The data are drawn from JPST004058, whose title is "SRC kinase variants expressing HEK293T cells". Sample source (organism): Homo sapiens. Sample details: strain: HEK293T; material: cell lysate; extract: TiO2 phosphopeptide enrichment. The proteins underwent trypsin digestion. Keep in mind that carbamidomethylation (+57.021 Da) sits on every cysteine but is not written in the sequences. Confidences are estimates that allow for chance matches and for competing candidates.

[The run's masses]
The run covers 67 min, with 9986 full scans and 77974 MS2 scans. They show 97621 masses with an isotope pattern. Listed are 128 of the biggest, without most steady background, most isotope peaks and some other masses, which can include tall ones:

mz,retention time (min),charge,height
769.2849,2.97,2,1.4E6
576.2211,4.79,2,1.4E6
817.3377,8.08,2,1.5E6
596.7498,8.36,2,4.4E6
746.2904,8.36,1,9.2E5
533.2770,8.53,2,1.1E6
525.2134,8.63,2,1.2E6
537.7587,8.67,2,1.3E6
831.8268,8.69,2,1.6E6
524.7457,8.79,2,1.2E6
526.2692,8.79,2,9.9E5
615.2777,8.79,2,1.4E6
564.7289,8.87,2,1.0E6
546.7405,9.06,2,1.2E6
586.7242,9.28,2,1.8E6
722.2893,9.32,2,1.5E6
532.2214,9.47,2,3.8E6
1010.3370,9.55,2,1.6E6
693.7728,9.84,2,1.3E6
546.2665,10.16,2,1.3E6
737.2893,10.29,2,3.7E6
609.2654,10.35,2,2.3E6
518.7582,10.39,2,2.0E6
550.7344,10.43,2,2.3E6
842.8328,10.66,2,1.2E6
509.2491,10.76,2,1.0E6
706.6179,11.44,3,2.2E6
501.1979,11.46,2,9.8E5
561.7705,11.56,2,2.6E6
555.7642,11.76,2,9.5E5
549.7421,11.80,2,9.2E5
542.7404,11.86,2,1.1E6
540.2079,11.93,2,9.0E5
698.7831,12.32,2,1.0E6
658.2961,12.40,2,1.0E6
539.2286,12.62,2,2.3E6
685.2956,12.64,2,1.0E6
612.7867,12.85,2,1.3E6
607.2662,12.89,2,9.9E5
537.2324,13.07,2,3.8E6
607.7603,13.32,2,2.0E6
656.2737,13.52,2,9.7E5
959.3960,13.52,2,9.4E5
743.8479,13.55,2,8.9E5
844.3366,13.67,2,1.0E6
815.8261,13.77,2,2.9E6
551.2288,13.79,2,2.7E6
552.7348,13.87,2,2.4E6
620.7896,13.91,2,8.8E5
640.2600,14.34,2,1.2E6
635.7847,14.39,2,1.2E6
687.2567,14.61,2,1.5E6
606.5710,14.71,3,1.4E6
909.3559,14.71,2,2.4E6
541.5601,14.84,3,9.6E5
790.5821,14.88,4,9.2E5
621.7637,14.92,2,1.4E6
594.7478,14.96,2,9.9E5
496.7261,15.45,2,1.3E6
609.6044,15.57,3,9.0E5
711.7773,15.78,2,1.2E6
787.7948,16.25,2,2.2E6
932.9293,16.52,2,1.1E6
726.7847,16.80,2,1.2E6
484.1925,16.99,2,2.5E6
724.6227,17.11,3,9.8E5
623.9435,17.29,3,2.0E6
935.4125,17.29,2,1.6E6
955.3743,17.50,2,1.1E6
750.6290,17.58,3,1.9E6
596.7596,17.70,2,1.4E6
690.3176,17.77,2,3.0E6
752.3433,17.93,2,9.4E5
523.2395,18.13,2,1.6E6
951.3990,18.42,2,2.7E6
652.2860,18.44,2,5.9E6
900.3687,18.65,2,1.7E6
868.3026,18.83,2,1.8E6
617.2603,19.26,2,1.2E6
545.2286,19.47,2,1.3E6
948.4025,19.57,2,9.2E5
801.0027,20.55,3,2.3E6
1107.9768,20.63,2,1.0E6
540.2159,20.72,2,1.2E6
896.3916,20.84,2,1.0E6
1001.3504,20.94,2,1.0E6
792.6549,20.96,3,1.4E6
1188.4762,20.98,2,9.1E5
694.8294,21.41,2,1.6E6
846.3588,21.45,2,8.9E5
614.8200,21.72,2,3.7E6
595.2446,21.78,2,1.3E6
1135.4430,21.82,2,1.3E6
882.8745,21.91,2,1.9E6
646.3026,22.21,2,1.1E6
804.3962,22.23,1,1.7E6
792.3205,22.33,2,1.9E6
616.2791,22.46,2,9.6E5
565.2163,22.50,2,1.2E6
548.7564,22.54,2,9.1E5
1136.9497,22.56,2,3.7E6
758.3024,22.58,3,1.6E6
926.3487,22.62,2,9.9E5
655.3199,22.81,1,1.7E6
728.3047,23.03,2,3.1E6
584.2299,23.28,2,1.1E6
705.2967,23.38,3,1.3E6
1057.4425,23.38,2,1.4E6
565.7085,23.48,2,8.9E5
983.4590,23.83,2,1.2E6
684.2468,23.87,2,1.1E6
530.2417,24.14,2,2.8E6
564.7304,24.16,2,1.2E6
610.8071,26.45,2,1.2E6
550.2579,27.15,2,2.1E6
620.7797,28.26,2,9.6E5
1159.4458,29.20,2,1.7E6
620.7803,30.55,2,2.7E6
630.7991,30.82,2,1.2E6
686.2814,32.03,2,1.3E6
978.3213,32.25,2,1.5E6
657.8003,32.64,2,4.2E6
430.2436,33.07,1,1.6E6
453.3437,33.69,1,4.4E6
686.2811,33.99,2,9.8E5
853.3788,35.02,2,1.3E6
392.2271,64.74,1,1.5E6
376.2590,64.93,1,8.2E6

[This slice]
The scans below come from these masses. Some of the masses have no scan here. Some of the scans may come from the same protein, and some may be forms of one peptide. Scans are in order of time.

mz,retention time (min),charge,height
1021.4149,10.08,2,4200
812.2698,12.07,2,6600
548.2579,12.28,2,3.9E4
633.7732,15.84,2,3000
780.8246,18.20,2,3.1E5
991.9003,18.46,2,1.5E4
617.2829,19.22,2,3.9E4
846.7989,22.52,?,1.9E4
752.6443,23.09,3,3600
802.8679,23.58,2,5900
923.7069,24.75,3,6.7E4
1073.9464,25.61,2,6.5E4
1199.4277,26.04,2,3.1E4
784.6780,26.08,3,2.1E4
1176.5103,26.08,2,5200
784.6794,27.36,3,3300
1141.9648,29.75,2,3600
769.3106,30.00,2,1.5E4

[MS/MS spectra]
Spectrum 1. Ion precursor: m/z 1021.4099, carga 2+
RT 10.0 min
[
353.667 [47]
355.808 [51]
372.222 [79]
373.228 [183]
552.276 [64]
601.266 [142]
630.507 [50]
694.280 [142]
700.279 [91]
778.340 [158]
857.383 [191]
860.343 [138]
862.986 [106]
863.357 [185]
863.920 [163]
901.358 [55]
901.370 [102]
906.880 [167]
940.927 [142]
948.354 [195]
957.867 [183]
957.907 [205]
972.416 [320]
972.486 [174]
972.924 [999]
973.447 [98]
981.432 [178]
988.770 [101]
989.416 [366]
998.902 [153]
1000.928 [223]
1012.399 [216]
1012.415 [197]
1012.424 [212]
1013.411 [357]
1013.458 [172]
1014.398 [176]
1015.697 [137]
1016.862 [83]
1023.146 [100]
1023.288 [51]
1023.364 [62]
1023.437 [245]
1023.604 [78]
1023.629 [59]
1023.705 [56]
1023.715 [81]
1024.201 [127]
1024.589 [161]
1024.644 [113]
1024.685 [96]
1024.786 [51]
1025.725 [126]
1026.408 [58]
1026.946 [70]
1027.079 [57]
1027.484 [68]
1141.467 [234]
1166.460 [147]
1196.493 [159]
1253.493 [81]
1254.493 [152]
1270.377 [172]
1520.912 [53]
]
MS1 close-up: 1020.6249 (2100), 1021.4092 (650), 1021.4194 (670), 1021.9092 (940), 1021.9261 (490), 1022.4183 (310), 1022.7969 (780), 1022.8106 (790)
Best match: TESSPSEASQHSM[Oxidation]QS[Phospho]PQK
Reliability: 0.60
Lower-ranked matches: TESSPSEASQHS[Phospho]M[Oxidation]QSPQK [0.25]
Marked peaks for the leading candidate: prec-98^2 at 972.416; b(11) at 1141.467; prec-18^2 at 1012.399; b(17)^2 at 948.354; y(9) at 1166.460; b(7)-18 at 700.279; y(10) at 1253.493; y(3) at 372.222

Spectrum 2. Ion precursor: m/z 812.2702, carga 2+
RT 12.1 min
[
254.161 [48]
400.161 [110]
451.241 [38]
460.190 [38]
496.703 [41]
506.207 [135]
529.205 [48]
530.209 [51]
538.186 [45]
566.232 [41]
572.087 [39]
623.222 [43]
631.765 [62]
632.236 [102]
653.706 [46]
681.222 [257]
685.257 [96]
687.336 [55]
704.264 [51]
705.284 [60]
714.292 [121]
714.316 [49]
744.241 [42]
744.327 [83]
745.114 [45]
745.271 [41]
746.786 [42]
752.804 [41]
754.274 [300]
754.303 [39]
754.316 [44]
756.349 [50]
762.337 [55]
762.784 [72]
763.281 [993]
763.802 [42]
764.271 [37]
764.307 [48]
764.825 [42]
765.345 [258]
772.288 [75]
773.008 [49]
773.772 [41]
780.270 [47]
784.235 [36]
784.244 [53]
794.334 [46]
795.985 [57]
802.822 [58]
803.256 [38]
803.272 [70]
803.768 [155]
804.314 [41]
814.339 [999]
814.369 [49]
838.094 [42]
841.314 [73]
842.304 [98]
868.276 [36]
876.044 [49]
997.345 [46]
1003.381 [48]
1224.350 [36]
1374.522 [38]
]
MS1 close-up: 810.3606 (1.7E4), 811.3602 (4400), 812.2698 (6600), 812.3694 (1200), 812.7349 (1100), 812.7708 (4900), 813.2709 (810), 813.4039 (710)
Best match: FDHESS[Phospho]PGT[Phospho]DEDK
Reliability: 0.45
Lower-ranked matches: FDHES[Phospho]SPGT[Phospho]DEDK [0.45]
Marked peaks for the leading candidate: prec-98^2 at 763.281; y(11)^2 at 681.222; prec-17^2 at 803.768; y(4) at 506.207; b(3) at 400.161; y(11)-98^2 at 632.236; b(6)-98 at 685.257; b(4) at 529.205; y(9)-98 at 997.345; y(6) at 744.241; prec-18^2 at 803.256; y(10) at 1224.350

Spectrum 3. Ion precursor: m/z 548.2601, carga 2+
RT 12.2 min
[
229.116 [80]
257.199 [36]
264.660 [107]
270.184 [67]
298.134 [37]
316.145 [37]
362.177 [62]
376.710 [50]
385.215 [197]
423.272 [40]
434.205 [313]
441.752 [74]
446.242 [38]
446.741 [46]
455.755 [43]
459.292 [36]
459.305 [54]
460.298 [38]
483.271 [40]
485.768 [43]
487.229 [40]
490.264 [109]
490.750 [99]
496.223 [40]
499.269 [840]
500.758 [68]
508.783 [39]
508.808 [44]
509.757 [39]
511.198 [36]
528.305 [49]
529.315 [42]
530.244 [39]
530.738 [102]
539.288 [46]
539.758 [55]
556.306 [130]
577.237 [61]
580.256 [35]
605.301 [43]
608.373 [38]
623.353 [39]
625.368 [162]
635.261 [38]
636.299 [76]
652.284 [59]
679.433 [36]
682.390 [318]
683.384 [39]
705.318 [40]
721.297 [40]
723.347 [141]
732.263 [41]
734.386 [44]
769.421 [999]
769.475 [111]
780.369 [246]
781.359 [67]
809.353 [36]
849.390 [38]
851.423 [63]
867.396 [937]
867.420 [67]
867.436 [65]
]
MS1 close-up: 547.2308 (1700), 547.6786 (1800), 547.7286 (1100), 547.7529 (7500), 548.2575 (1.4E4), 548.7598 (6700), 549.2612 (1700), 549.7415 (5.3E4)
Best match: DISGPS[Phospho]PSKK
Reliability: 0.90
Lower-ranked matches: DISGPSPS[Phospho]KK [0.05]
Marked peaks for the leading candidate: y(8)-98 at 769.421; y(8) at 867.396; prec-98^2 at 499.269; y(7)-98 at 682.390; y(8)^2 at 434.205; y(7) at 780.369; y(8)-98^2 at 385.215; y(6)-98 at 625.368; y(6) at 723.347; y(5)-98^2 at 264.660; y(9)^2 at 490.750; b(2) at 229.116; b(7)-98 at 636.299; y(9)-98^2 at 441.752; b(9)-98 at 851.423; y(6)^2 at 362.177; PS[Phospho]PSK internal at 577.237; y(5)-98 at 528.305; y(8)-18 at 849.390; b(3) at 316.145; y(4) at 459.292; y(2)-18 at 257.199

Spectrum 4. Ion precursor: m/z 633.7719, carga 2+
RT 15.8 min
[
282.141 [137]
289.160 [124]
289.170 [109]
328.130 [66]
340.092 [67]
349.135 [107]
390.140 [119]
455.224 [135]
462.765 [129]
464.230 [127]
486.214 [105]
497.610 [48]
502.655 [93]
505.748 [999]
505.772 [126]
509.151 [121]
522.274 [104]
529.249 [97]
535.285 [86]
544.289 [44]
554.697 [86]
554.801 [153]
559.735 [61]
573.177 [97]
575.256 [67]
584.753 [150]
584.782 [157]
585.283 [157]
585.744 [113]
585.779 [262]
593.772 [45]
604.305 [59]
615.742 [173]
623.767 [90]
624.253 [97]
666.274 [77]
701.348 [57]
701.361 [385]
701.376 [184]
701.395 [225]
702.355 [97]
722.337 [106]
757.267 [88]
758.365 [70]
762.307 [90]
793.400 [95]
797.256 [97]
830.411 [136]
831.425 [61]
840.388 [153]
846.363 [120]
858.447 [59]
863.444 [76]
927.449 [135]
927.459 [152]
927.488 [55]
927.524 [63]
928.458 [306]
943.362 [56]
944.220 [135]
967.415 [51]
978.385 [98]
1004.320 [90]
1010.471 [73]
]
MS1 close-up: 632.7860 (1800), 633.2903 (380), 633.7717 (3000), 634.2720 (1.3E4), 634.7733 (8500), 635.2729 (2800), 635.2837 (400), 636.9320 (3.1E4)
Best match: SAT[Phospho]PEPVTDNR
Reliability: 0.90
Lower-ranked matches: S[Phospho]ATPEPVTDNR [0.10]
Marked peaks for the leading candidate: y(9)-98^2 at 505.748; y(6) at 701.361; prec-98^2 at 584.782; prec-98^2 M+1 at 585.283; y(7) at 830.411; y(8)-18^2 at 455.224; y(8) at 927.449; y(8)^2 at 464.230; y(2) at 289.160; b(9) at 978.385; b(7) at 762.307; b(3) at 340.092; y(5) at 604.305

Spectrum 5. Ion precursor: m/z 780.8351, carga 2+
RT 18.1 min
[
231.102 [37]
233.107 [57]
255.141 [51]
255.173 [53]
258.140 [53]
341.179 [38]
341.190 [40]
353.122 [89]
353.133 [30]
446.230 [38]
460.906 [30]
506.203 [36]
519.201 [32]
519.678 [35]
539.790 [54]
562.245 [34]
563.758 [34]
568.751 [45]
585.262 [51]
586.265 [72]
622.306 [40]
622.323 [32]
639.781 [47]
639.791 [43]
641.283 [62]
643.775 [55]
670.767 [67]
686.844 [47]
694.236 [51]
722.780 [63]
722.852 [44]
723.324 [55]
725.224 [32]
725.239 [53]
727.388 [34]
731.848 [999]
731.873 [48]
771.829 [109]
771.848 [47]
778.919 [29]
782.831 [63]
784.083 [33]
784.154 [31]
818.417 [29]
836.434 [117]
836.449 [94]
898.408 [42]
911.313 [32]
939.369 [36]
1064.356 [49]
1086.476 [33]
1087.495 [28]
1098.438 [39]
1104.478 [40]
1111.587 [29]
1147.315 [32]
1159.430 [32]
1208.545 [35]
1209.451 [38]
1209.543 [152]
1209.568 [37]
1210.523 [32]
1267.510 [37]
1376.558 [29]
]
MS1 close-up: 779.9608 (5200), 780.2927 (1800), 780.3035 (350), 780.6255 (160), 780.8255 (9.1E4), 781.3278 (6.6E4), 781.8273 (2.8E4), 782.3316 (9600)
Best match: KGS[Phospho]PCDTLASSTEK
Reliability: 0.90
Marked peaks: prec-98^2 at 731.848; y(8) at 836.434; prec-18^2 at 771.829; b(3) at 353.122; y(2)-18 at 258.140; b(6) at 725.239; b(3)-98 at 255.141; y(6) at 622.306; y(4)-18 at 446.230; b(12)-18 at 1267.510; b(8) at 939.369; y(11) at 1208.545; b(11)-98 at 1086.476; y(8)-18 at 818.417

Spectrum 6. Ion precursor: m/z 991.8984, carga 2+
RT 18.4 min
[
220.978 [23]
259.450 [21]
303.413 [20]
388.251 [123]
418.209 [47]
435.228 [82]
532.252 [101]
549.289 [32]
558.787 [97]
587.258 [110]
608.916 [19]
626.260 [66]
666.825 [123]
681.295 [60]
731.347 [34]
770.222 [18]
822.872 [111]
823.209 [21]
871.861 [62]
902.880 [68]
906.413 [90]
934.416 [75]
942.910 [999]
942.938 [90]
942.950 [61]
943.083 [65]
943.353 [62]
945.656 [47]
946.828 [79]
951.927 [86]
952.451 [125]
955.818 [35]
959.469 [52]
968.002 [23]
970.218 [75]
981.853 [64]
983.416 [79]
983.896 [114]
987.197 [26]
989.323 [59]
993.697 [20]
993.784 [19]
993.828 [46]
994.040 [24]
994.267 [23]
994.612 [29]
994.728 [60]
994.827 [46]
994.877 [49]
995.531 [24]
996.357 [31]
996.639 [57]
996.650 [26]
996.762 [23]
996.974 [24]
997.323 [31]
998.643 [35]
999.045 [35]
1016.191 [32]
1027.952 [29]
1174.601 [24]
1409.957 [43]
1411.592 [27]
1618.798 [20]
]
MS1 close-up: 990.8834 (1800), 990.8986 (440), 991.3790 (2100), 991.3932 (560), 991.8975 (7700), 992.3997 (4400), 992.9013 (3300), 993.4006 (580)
Best match: [Gln->pyro-Glu]-QESDEES[Phospho]RPQNANYPR
Reliability: 0.45
Lower-ranked matches: [Gln->pyro-Glu]-QES[Phospho]DEESRPQNANYPR [0.45]
Marked peaks for the leading candidate: prec-98^2 at 942.910; y(14)-98^2 at 822.872; y(4)-17 at 532.252; y(3) at 435.228; y(14)^2 at 871.861; y(8) at 959.469; y(3)-17 at 418.209; y(11) at 1411.592

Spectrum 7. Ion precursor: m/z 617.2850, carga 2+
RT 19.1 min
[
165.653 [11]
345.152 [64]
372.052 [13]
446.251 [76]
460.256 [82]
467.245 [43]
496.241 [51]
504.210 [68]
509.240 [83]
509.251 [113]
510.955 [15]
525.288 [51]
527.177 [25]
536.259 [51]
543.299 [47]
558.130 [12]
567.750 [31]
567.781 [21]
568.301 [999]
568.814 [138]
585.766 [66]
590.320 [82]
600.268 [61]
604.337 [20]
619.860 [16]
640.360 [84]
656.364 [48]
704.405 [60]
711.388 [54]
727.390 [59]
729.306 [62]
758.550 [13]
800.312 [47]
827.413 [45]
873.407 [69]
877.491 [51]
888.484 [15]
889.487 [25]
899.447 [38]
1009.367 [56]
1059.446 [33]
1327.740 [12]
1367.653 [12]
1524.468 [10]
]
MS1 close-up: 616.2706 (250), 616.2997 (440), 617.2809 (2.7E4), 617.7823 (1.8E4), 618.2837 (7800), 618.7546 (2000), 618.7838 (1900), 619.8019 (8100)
Best match: SEPIS[Phospho]PPRDR
Reliability: 0.90
Marked peaks: prec-98^2 at 568.301; y(8)^2 at 509.251; y(5) at 640.360; y(8)-98^2 at 460.256; y(3) at 446.251; b(5)-98 at 496.241; y(4)-18 at 525.288; y(4) at 543.299; b(9) at 1059.446

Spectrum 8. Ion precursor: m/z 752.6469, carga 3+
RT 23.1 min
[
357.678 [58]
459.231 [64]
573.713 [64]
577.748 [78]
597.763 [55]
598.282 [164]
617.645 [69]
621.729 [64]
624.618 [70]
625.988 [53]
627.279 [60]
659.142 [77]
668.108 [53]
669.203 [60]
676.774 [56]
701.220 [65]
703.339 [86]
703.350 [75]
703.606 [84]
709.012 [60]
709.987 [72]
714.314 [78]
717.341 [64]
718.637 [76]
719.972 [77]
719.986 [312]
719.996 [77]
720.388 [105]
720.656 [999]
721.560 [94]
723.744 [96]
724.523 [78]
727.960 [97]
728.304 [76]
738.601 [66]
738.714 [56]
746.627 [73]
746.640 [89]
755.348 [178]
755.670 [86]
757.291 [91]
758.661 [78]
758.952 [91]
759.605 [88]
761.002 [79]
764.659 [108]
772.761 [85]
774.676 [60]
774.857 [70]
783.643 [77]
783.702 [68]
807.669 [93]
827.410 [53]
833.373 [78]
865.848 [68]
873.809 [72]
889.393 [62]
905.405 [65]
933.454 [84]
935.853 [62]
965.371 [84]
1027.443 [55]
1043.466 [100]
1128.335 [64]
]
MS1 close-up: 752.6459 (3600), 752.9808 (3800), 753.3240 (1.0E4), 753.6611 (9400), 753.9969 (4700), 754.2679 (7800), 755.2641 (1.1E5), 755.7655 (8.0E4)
Best match: [Gln->pyro-Glu]-QAS[Phospho]DKDDRPFQGEDVENSR
Reliability: 0.60
Marked peaks: prec-98^3 at 719.986; prec-18^3 at 746.640; y(13)^2 at 774.857; y(8) at 905.405; y(12)^2 at 717.341; b(11)-98^2 at 627.279

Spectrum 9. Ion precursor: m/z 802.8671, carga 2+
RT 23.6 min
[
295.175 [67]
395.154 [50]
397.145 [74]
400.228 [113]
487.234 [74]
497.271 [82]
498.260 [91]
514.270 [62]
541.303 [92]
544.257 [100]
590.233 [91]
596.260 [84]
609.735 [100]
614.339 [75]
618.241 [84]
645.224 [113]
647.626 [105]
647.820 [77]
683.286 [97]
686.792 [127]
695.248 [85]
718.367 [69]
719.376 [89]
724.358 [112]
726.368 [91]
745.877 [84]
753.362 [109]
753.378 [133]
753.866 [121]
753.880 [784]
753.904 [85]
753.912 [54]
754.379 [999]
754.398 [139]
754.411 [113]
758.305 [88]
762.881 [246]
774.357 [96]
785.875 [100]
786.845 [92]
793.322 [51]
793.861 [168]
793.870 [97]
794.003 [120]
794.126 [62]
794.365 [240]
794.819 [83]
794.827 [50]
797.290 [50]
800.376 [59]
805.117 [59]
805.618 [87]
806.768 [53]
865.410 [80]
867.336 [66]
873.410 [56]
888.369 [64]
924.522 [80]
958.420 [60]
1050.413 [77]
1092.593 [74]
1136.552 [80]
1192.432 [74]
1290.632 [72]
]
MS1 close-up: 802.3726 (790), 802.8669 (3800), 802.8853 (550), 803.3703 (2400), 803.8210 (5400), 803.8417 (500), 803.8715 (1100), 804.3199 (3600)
Best match: RFSGTAVY[Phospho]ENPQR
Reliability: 0.70
Lower-ranked matches: RFS[Phospho]GTAVYENPQR [0.10]; RFSGT[Phospho]AVYENPQR [0.05]
Marked peaks for the leading candidate: prec-98^2 M+1 at 754.379; prec-98^2 at 753.880; prec-17^2 at 794.365; prec-18^2 at 793.861; y(3) at 400.228; b(7) at 719.376; y(4) at 514.270

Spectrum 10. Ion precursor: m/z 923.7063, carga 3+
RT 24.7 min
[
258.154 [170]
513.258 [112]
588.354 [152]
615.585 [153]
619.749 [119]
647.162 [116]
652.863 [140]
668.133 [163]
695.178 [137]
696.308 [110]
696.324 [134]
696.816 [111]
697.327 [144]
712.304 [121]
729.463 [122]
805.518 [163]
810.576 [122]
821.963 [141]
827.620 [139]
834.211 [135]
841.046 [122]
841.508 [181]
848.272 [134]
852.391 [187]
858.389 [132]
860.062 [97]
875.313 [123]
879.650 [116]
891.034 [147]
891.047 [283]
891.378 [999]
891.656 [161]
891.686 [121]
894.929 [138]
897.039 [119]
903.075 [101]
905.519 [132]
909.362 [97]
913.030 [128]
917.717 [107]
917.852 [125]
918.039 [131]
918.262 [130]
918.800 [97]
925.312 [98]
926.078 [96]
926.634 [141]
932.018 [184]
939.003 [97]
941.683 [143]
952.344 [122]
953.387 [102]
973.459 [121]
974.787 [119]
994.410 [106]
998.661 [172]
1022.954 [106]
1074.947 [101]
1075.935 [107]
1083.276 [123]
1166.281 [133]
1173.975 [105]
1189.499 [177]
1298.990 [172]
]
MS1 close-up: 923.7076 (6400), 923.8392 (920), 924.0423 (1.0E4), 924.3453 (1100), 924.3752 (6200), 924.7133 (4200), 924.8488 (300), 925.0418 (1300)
Best match: none found

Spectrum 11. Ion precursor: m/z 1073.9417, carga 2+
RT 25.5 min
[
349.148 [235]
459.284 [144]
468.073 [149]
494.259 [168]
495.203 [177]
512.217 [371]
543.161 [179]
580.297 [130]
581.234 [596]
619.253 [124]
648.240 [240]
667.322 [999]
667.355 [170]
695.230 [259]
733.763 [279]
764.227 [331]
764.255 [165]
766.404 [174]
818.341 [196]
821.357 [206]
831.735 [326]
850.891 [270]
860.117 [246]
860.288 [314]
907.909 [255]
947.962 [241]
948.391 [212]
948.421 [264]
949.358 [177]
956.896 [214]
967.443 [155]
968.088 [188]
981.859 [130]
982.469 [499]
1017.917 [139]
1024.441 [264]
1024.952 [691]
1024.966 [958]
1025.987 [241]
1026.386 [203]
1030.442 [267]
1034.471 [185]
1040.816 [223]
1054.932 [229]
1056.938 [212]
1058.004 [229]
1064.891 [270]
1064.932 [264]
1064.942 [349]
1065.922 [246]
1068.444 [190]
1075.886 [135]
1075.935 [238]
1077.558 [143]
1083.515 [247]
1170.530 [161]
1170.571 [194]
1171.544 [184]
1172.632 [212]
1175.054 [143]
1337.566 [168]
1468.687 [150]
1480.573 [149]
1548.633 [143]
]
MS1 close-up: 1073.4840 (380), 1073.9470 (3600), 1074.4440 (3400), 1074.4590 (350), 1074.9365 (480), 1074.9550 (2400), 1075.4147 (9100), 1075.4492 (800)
Best match: SFNYS[Phospho]PNSSTSEVSSTSASK
Reliability: 0.85
Lower-ranked matches: SFNYSPNS[Phospho]STSEVSSTSASK [0.15]
Marked peaks for the leading candidate: y(7) at 667.322; prec-98^2 at 1024.952; b(5)-98 at 581.234; y(10) at 982.469; b(4) at 512.217; prec-18^2 at 1064.942; y(17)-98^2 at 850.891; y(19)^2 at 1030.442; y(18)-98^2 at 907.909; y(11) at 1083.515; b(3) at 349.148; y(18)^2 at 956.896; y(18)-17^2 at 948.391; y(16)^2 at 818.341; y(12) M+1 at 1171.544; y(8) at 766.404; y(12) at 1170.530; y(15) at 1468.687; b(13) at 1480.573; y(6) at 580.297

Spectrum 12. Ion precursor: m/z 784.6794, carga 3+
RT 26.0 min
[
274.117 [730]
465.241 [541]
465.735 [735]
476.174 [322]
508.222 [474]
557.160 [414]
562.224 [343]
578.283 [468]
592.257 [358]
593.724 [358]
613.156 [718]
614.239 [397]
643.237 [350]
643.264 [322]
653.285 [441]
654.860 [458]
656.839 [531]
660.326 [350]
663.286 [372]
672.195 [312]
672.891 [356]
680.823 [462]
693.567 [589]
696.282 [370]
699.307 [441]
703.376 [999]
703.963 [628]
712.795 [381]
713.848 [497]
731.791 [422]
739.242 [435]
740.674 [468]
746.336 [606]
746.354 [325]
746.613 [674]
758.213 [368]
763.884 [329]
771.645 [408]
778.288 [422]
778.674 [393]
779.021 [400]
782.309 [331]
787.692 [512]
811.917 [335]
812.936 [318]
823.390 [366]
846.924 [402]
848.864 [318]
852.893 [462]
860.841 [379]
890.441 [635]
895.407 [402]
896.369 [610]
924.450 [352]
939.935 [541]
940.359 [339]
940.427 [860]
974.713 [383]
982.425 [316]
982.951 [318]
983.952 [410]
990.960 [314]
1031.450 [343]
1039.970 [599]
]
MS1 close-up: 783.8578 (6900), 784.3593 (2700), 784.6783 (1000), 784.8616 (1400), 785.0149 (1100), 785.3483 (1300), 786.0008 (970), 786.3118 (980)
Best match: SWDSSS[Phospho]PVDRPEPEAASPTTR
Reliability: 0.95
Marked peaks: y(7) at 703.376; b(2) at 274.117; b(16)^2 at 896.369; y(19)^2 at 1039.970; y(9)^2 at 465.241; y(13)^2 at 713.848; y(11)^2 at 578.283; y(16)^2 at 895.407; prec-18^3 at 778.674; b(15)^2 at 860.841; b(12)-98^2 at 663.286; y(19)-17^2 at 1031.450; y(15)^2 at 811.917; b(4) at 476.174; y(18)^2 at 982.425; y(19)-98^2 at 990.960

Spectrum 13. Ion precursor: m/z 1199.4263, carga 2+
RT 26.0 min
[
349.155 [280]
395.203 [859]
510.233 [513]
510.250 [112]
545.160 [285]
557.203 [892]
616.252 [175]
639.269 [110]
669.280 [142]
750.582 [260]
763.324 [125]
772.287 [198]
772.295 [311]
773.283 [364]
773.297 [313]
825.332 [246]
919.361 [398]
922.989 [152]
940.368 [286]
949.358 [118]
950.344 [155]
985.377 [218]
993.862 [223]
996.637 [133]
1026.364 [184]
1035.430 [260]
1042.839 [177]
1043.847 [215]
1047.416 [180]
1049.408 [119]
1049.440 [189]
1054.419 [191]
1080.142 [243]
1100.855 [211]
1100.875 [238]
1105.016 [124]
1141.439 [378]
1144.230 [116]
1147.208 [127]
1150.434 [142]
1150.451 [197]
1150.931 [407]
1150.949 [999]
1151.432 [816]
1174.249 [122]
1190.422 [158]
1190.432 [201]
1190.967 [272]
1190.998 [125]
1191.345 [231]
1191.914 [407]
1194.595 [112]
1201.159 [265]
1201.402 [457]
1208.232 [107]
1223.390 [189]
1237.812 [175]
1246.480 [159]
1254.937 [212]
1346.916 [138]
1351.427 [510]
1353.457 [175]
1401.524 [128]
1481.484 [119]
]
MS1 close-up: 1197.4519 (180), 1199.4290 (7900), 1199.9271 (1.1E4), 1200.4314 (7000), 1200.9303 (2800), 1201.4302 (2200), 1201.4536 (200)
Best match: VVDY[Phospho]SQFQES[Phospho]DDADEDYGR
Reliability: 0.95
Marked peaks: b(4) at 557.203; y(3) at 395.203; y(4) at 510.233; y(11) at 1351.427; b(7) at 919.361; b(6) M+1 at 773.297; b(6) at 772.295; y(8) at 940.368; VDY[Phospho]S internal at 545.160; y(7) at 825.332; y(16)-98^2 at 993.862; b(8) at 1047.416; y(16)^2 at 1042.839; prec-18^2 at 1190.422; prec-98^2 at 1150.434; y(5) at 639.269

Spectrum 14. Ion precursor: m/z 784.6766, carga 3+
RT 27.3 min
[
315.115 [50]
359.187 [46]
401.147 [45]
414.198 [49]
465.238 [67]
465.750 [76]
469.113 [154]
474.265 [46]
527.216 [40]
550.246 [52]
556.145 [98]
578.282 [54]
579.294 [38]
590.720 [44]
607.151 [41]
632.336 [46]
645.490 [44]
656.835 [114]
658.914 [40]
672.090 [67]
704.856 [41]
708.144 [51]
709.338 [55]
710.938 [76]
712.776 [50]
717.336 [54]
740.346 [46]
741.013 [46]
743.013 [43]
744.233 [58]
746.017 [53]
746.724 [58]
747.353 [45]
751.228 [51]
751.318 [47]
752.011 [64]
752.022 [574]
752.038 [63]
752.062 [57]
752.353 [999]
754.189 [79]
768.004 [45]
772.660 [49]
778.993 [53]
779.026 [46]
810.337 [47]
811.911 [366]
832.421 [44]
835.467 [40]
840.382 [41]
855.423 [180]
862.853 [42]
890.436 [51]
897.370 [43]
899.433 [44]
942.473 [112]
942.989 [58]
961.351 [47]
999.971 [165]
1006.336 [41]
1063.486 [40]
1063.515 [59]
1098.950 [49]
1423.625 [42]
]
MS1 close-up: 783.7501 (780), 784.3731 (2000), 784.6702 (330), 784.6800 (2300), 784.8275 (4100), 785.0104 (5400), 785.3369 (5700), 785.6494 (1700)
Same precursor as scan 12. A modification may sit on another residue here, which would move the fragments between the two sites. The peaks in common include that scan's y(9)^2, y(11)^2 and y(15)^2.
Best match: S[Phospho]WDSSSPVDRPEPEAASPTTR
Reliability: 0.99
Marked peaks: prec-98^3 M+1 at 752.353; prec-98^3 at 752.022; y(15)^2 at 811.911; y(16)^2 at 855.423; y(19)^2 at 999.971; b(3) at 469.113; y(18)^2 at 942.473; b(4) at 556.145; y(9)^2 at 465.238; y(11)^2 at 578.282; prec-17^3 at 778.993; b(10)-98^2 at 550.246; y(17)-17^2 at 890.436; y(6) at 632.336; y(4) at 474.265; b(10)-17^2 at 590.720; y(8) at 832.421; y(13)-18^2 at 704.856

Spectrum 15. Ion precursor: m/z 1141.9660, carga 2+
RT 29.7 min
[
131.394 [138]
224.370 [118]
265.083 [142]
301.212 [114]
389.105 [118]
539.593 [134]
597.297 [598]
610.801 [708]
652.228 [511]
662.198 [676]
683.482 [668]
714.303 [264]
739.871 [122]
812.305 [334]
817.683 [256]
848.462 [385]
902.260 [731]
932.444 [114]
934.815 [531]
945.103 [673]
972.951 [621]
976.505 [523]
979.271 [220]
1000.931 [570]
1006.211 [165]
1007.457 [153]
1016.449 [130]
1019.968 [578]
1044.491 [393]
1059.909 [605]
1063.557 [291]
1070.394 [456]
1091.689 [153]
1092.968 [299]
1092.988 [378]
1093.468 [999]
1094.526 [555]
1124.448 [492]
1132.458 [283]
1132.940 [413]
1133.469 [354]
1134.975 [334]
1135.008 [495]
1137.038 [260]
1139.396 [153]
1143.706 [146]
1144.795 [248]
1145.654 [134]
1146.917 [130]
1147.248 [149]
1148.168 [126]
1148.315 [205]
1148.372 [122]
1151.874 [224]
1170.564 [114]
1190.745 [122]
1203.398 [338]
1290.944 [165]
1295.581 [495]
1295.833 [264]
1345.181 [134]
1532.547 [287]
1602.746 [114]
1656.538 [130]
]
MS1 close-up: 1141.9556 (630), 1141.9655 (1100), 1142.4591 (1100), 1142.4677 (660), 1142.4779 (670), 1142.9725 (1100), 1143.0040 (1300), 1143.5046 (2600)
Best match: S[Phospho]KSQDADS[Phospho]PGSSGAPENLTFK
Reliability: 0.75
Lower-ranked matches: S[Phospho]KSQDADSPGS[Phospho]SGAPENLTFK [0.10]
Marked peaks for the leading candidate: b(20)-18^2 at 1059.909; y(9) at 976.505; y(7) at 848.462; prec-17^2 at 1133.469; b(7) at 812.305; prec-98^2 at 1092.968; y(10) at 1063.557; b(15) at 1532.547; b(7)-98 at 714.303; b(8) at 979.271

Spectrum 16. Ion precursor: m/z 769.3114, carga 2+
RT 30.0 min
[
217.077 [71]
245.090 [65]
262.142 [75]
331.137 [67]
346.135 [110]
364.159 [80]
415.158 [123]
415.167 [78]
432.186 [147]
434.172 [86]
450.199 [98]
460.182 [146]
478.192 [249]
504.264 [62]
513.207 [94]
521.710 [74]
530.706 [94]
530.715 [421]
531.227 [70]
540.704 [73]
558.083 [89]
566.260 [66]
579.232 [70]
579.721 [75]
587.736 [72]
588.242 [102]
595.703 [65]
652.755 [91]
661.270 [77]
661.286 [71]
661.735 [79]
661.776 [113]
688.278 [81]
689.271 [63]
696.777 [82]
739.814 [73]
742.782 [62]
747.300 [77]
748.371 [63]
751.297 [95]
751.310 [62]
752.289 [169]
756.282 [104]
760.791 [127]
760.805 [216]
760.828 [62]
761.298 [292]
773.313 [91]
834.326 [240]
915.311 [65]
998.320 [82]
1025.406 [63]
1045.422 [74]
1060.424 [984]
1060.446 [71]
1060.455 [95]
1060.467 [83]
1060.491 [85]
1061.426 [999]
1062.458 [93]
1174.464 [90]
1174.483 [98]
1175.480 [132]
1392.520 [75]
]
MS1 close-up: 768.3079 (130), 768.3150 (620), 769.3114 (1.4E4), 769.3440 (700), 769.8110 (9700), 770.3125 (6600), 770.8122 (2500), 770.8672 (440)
Best match: ESFNPESY[Phospho]ELDK
Reliability: 0.99
Marked peaks: y(8) at 1060.424; y(8)^2 at 530.715; b(4) at 478.192; y(6) at 834.326; b(4)-18 at 460.182; prec-17^2 at 760.791; y(10)^2 M+1 at 661.776; b(3)-18 at 346.135; y(9)^2 M+1 at 588.242; a(4) at 450.199; b(7)-18 at 773.313; y(10)-17^2 at 652.755; y(9) at 1174.464; y(5) at 747.300; y(10)^2 at 661.270; y(2) at 262.142; y(8)-18^2 at 521.710; y(9)^2 at 587.736; y(4) at 504.264

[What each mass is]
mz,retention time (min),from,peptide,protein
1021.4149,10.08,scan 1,TESSPSEASQHSM[Oxidation]QS[Phospho]PQK (site uncertain),SCML2
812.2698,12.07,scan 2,FDHESS[Phospho]PGT[Phospho]DEDK (site uncertain),PPIG
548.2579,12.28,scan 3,DISGPS[Phospho]PSKK (site uncertain),APIP
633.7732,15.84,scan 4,SAT[Phospho]PEPVTDNR (site uncertain),RPRD2
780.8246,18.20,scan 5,KGS[Phospho]PCDTLASSTEK,NCOA1
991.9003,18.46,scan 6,[Gln->pyro-Glu]-QESDEES[Phospho]RPQNANYPR (site uncertain),TRIM24
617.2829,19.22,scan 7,SEPIS[Phospho]PPRDR,MEF2A
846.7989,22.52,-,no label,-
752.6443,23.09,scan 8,[Gln->pyro-Glu]-QAS[Phospho]DKDDRPFQGEDVENSR (uncertain),"AFDN, if the peptide is right"
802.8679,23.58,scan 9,RFSGTAVY[Phospho]ENPQR (site uncertain),ZNF518A
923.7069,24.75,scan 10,no label,-
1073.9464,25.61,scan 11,SFNYS[Phospho]PNSSTSEVSSTSASK (site uncertain),RPRD2
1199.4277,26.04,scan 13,VVDY[Phospho]SQFQES[Phospho]DDADEDYGR,NUCKS1
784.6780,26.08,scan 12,SWDSSS[Phospho]PVDRPEPEAASPTTR,ZC3HC1
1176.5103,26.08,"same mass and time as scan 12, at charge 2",SWDSSS[Phospho]PVDRPEPEAASPTTR,ZC3HC1
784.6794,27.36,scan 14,S[Phospho]WDSSSPVDRPEPEAASPTTR,ZC3HC1
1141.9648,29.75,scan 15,S[Phospho]KSQDADS[Phospho]PGSSGAPENLTFK (site uncertain),AFDN
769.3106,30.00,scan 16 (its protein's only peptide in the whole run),ESFNPESY[Phospho]ELDK,SEPHS1 (rests on one peptide)

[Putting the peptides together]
- Scans 4 and 11: 2 peptides of Regulation of nuclear pre-mRNA domain-containing protein 2 (RPRD2, Q5VT52). These scans cover residues 356-366 and 589-608 of its 1461 residues.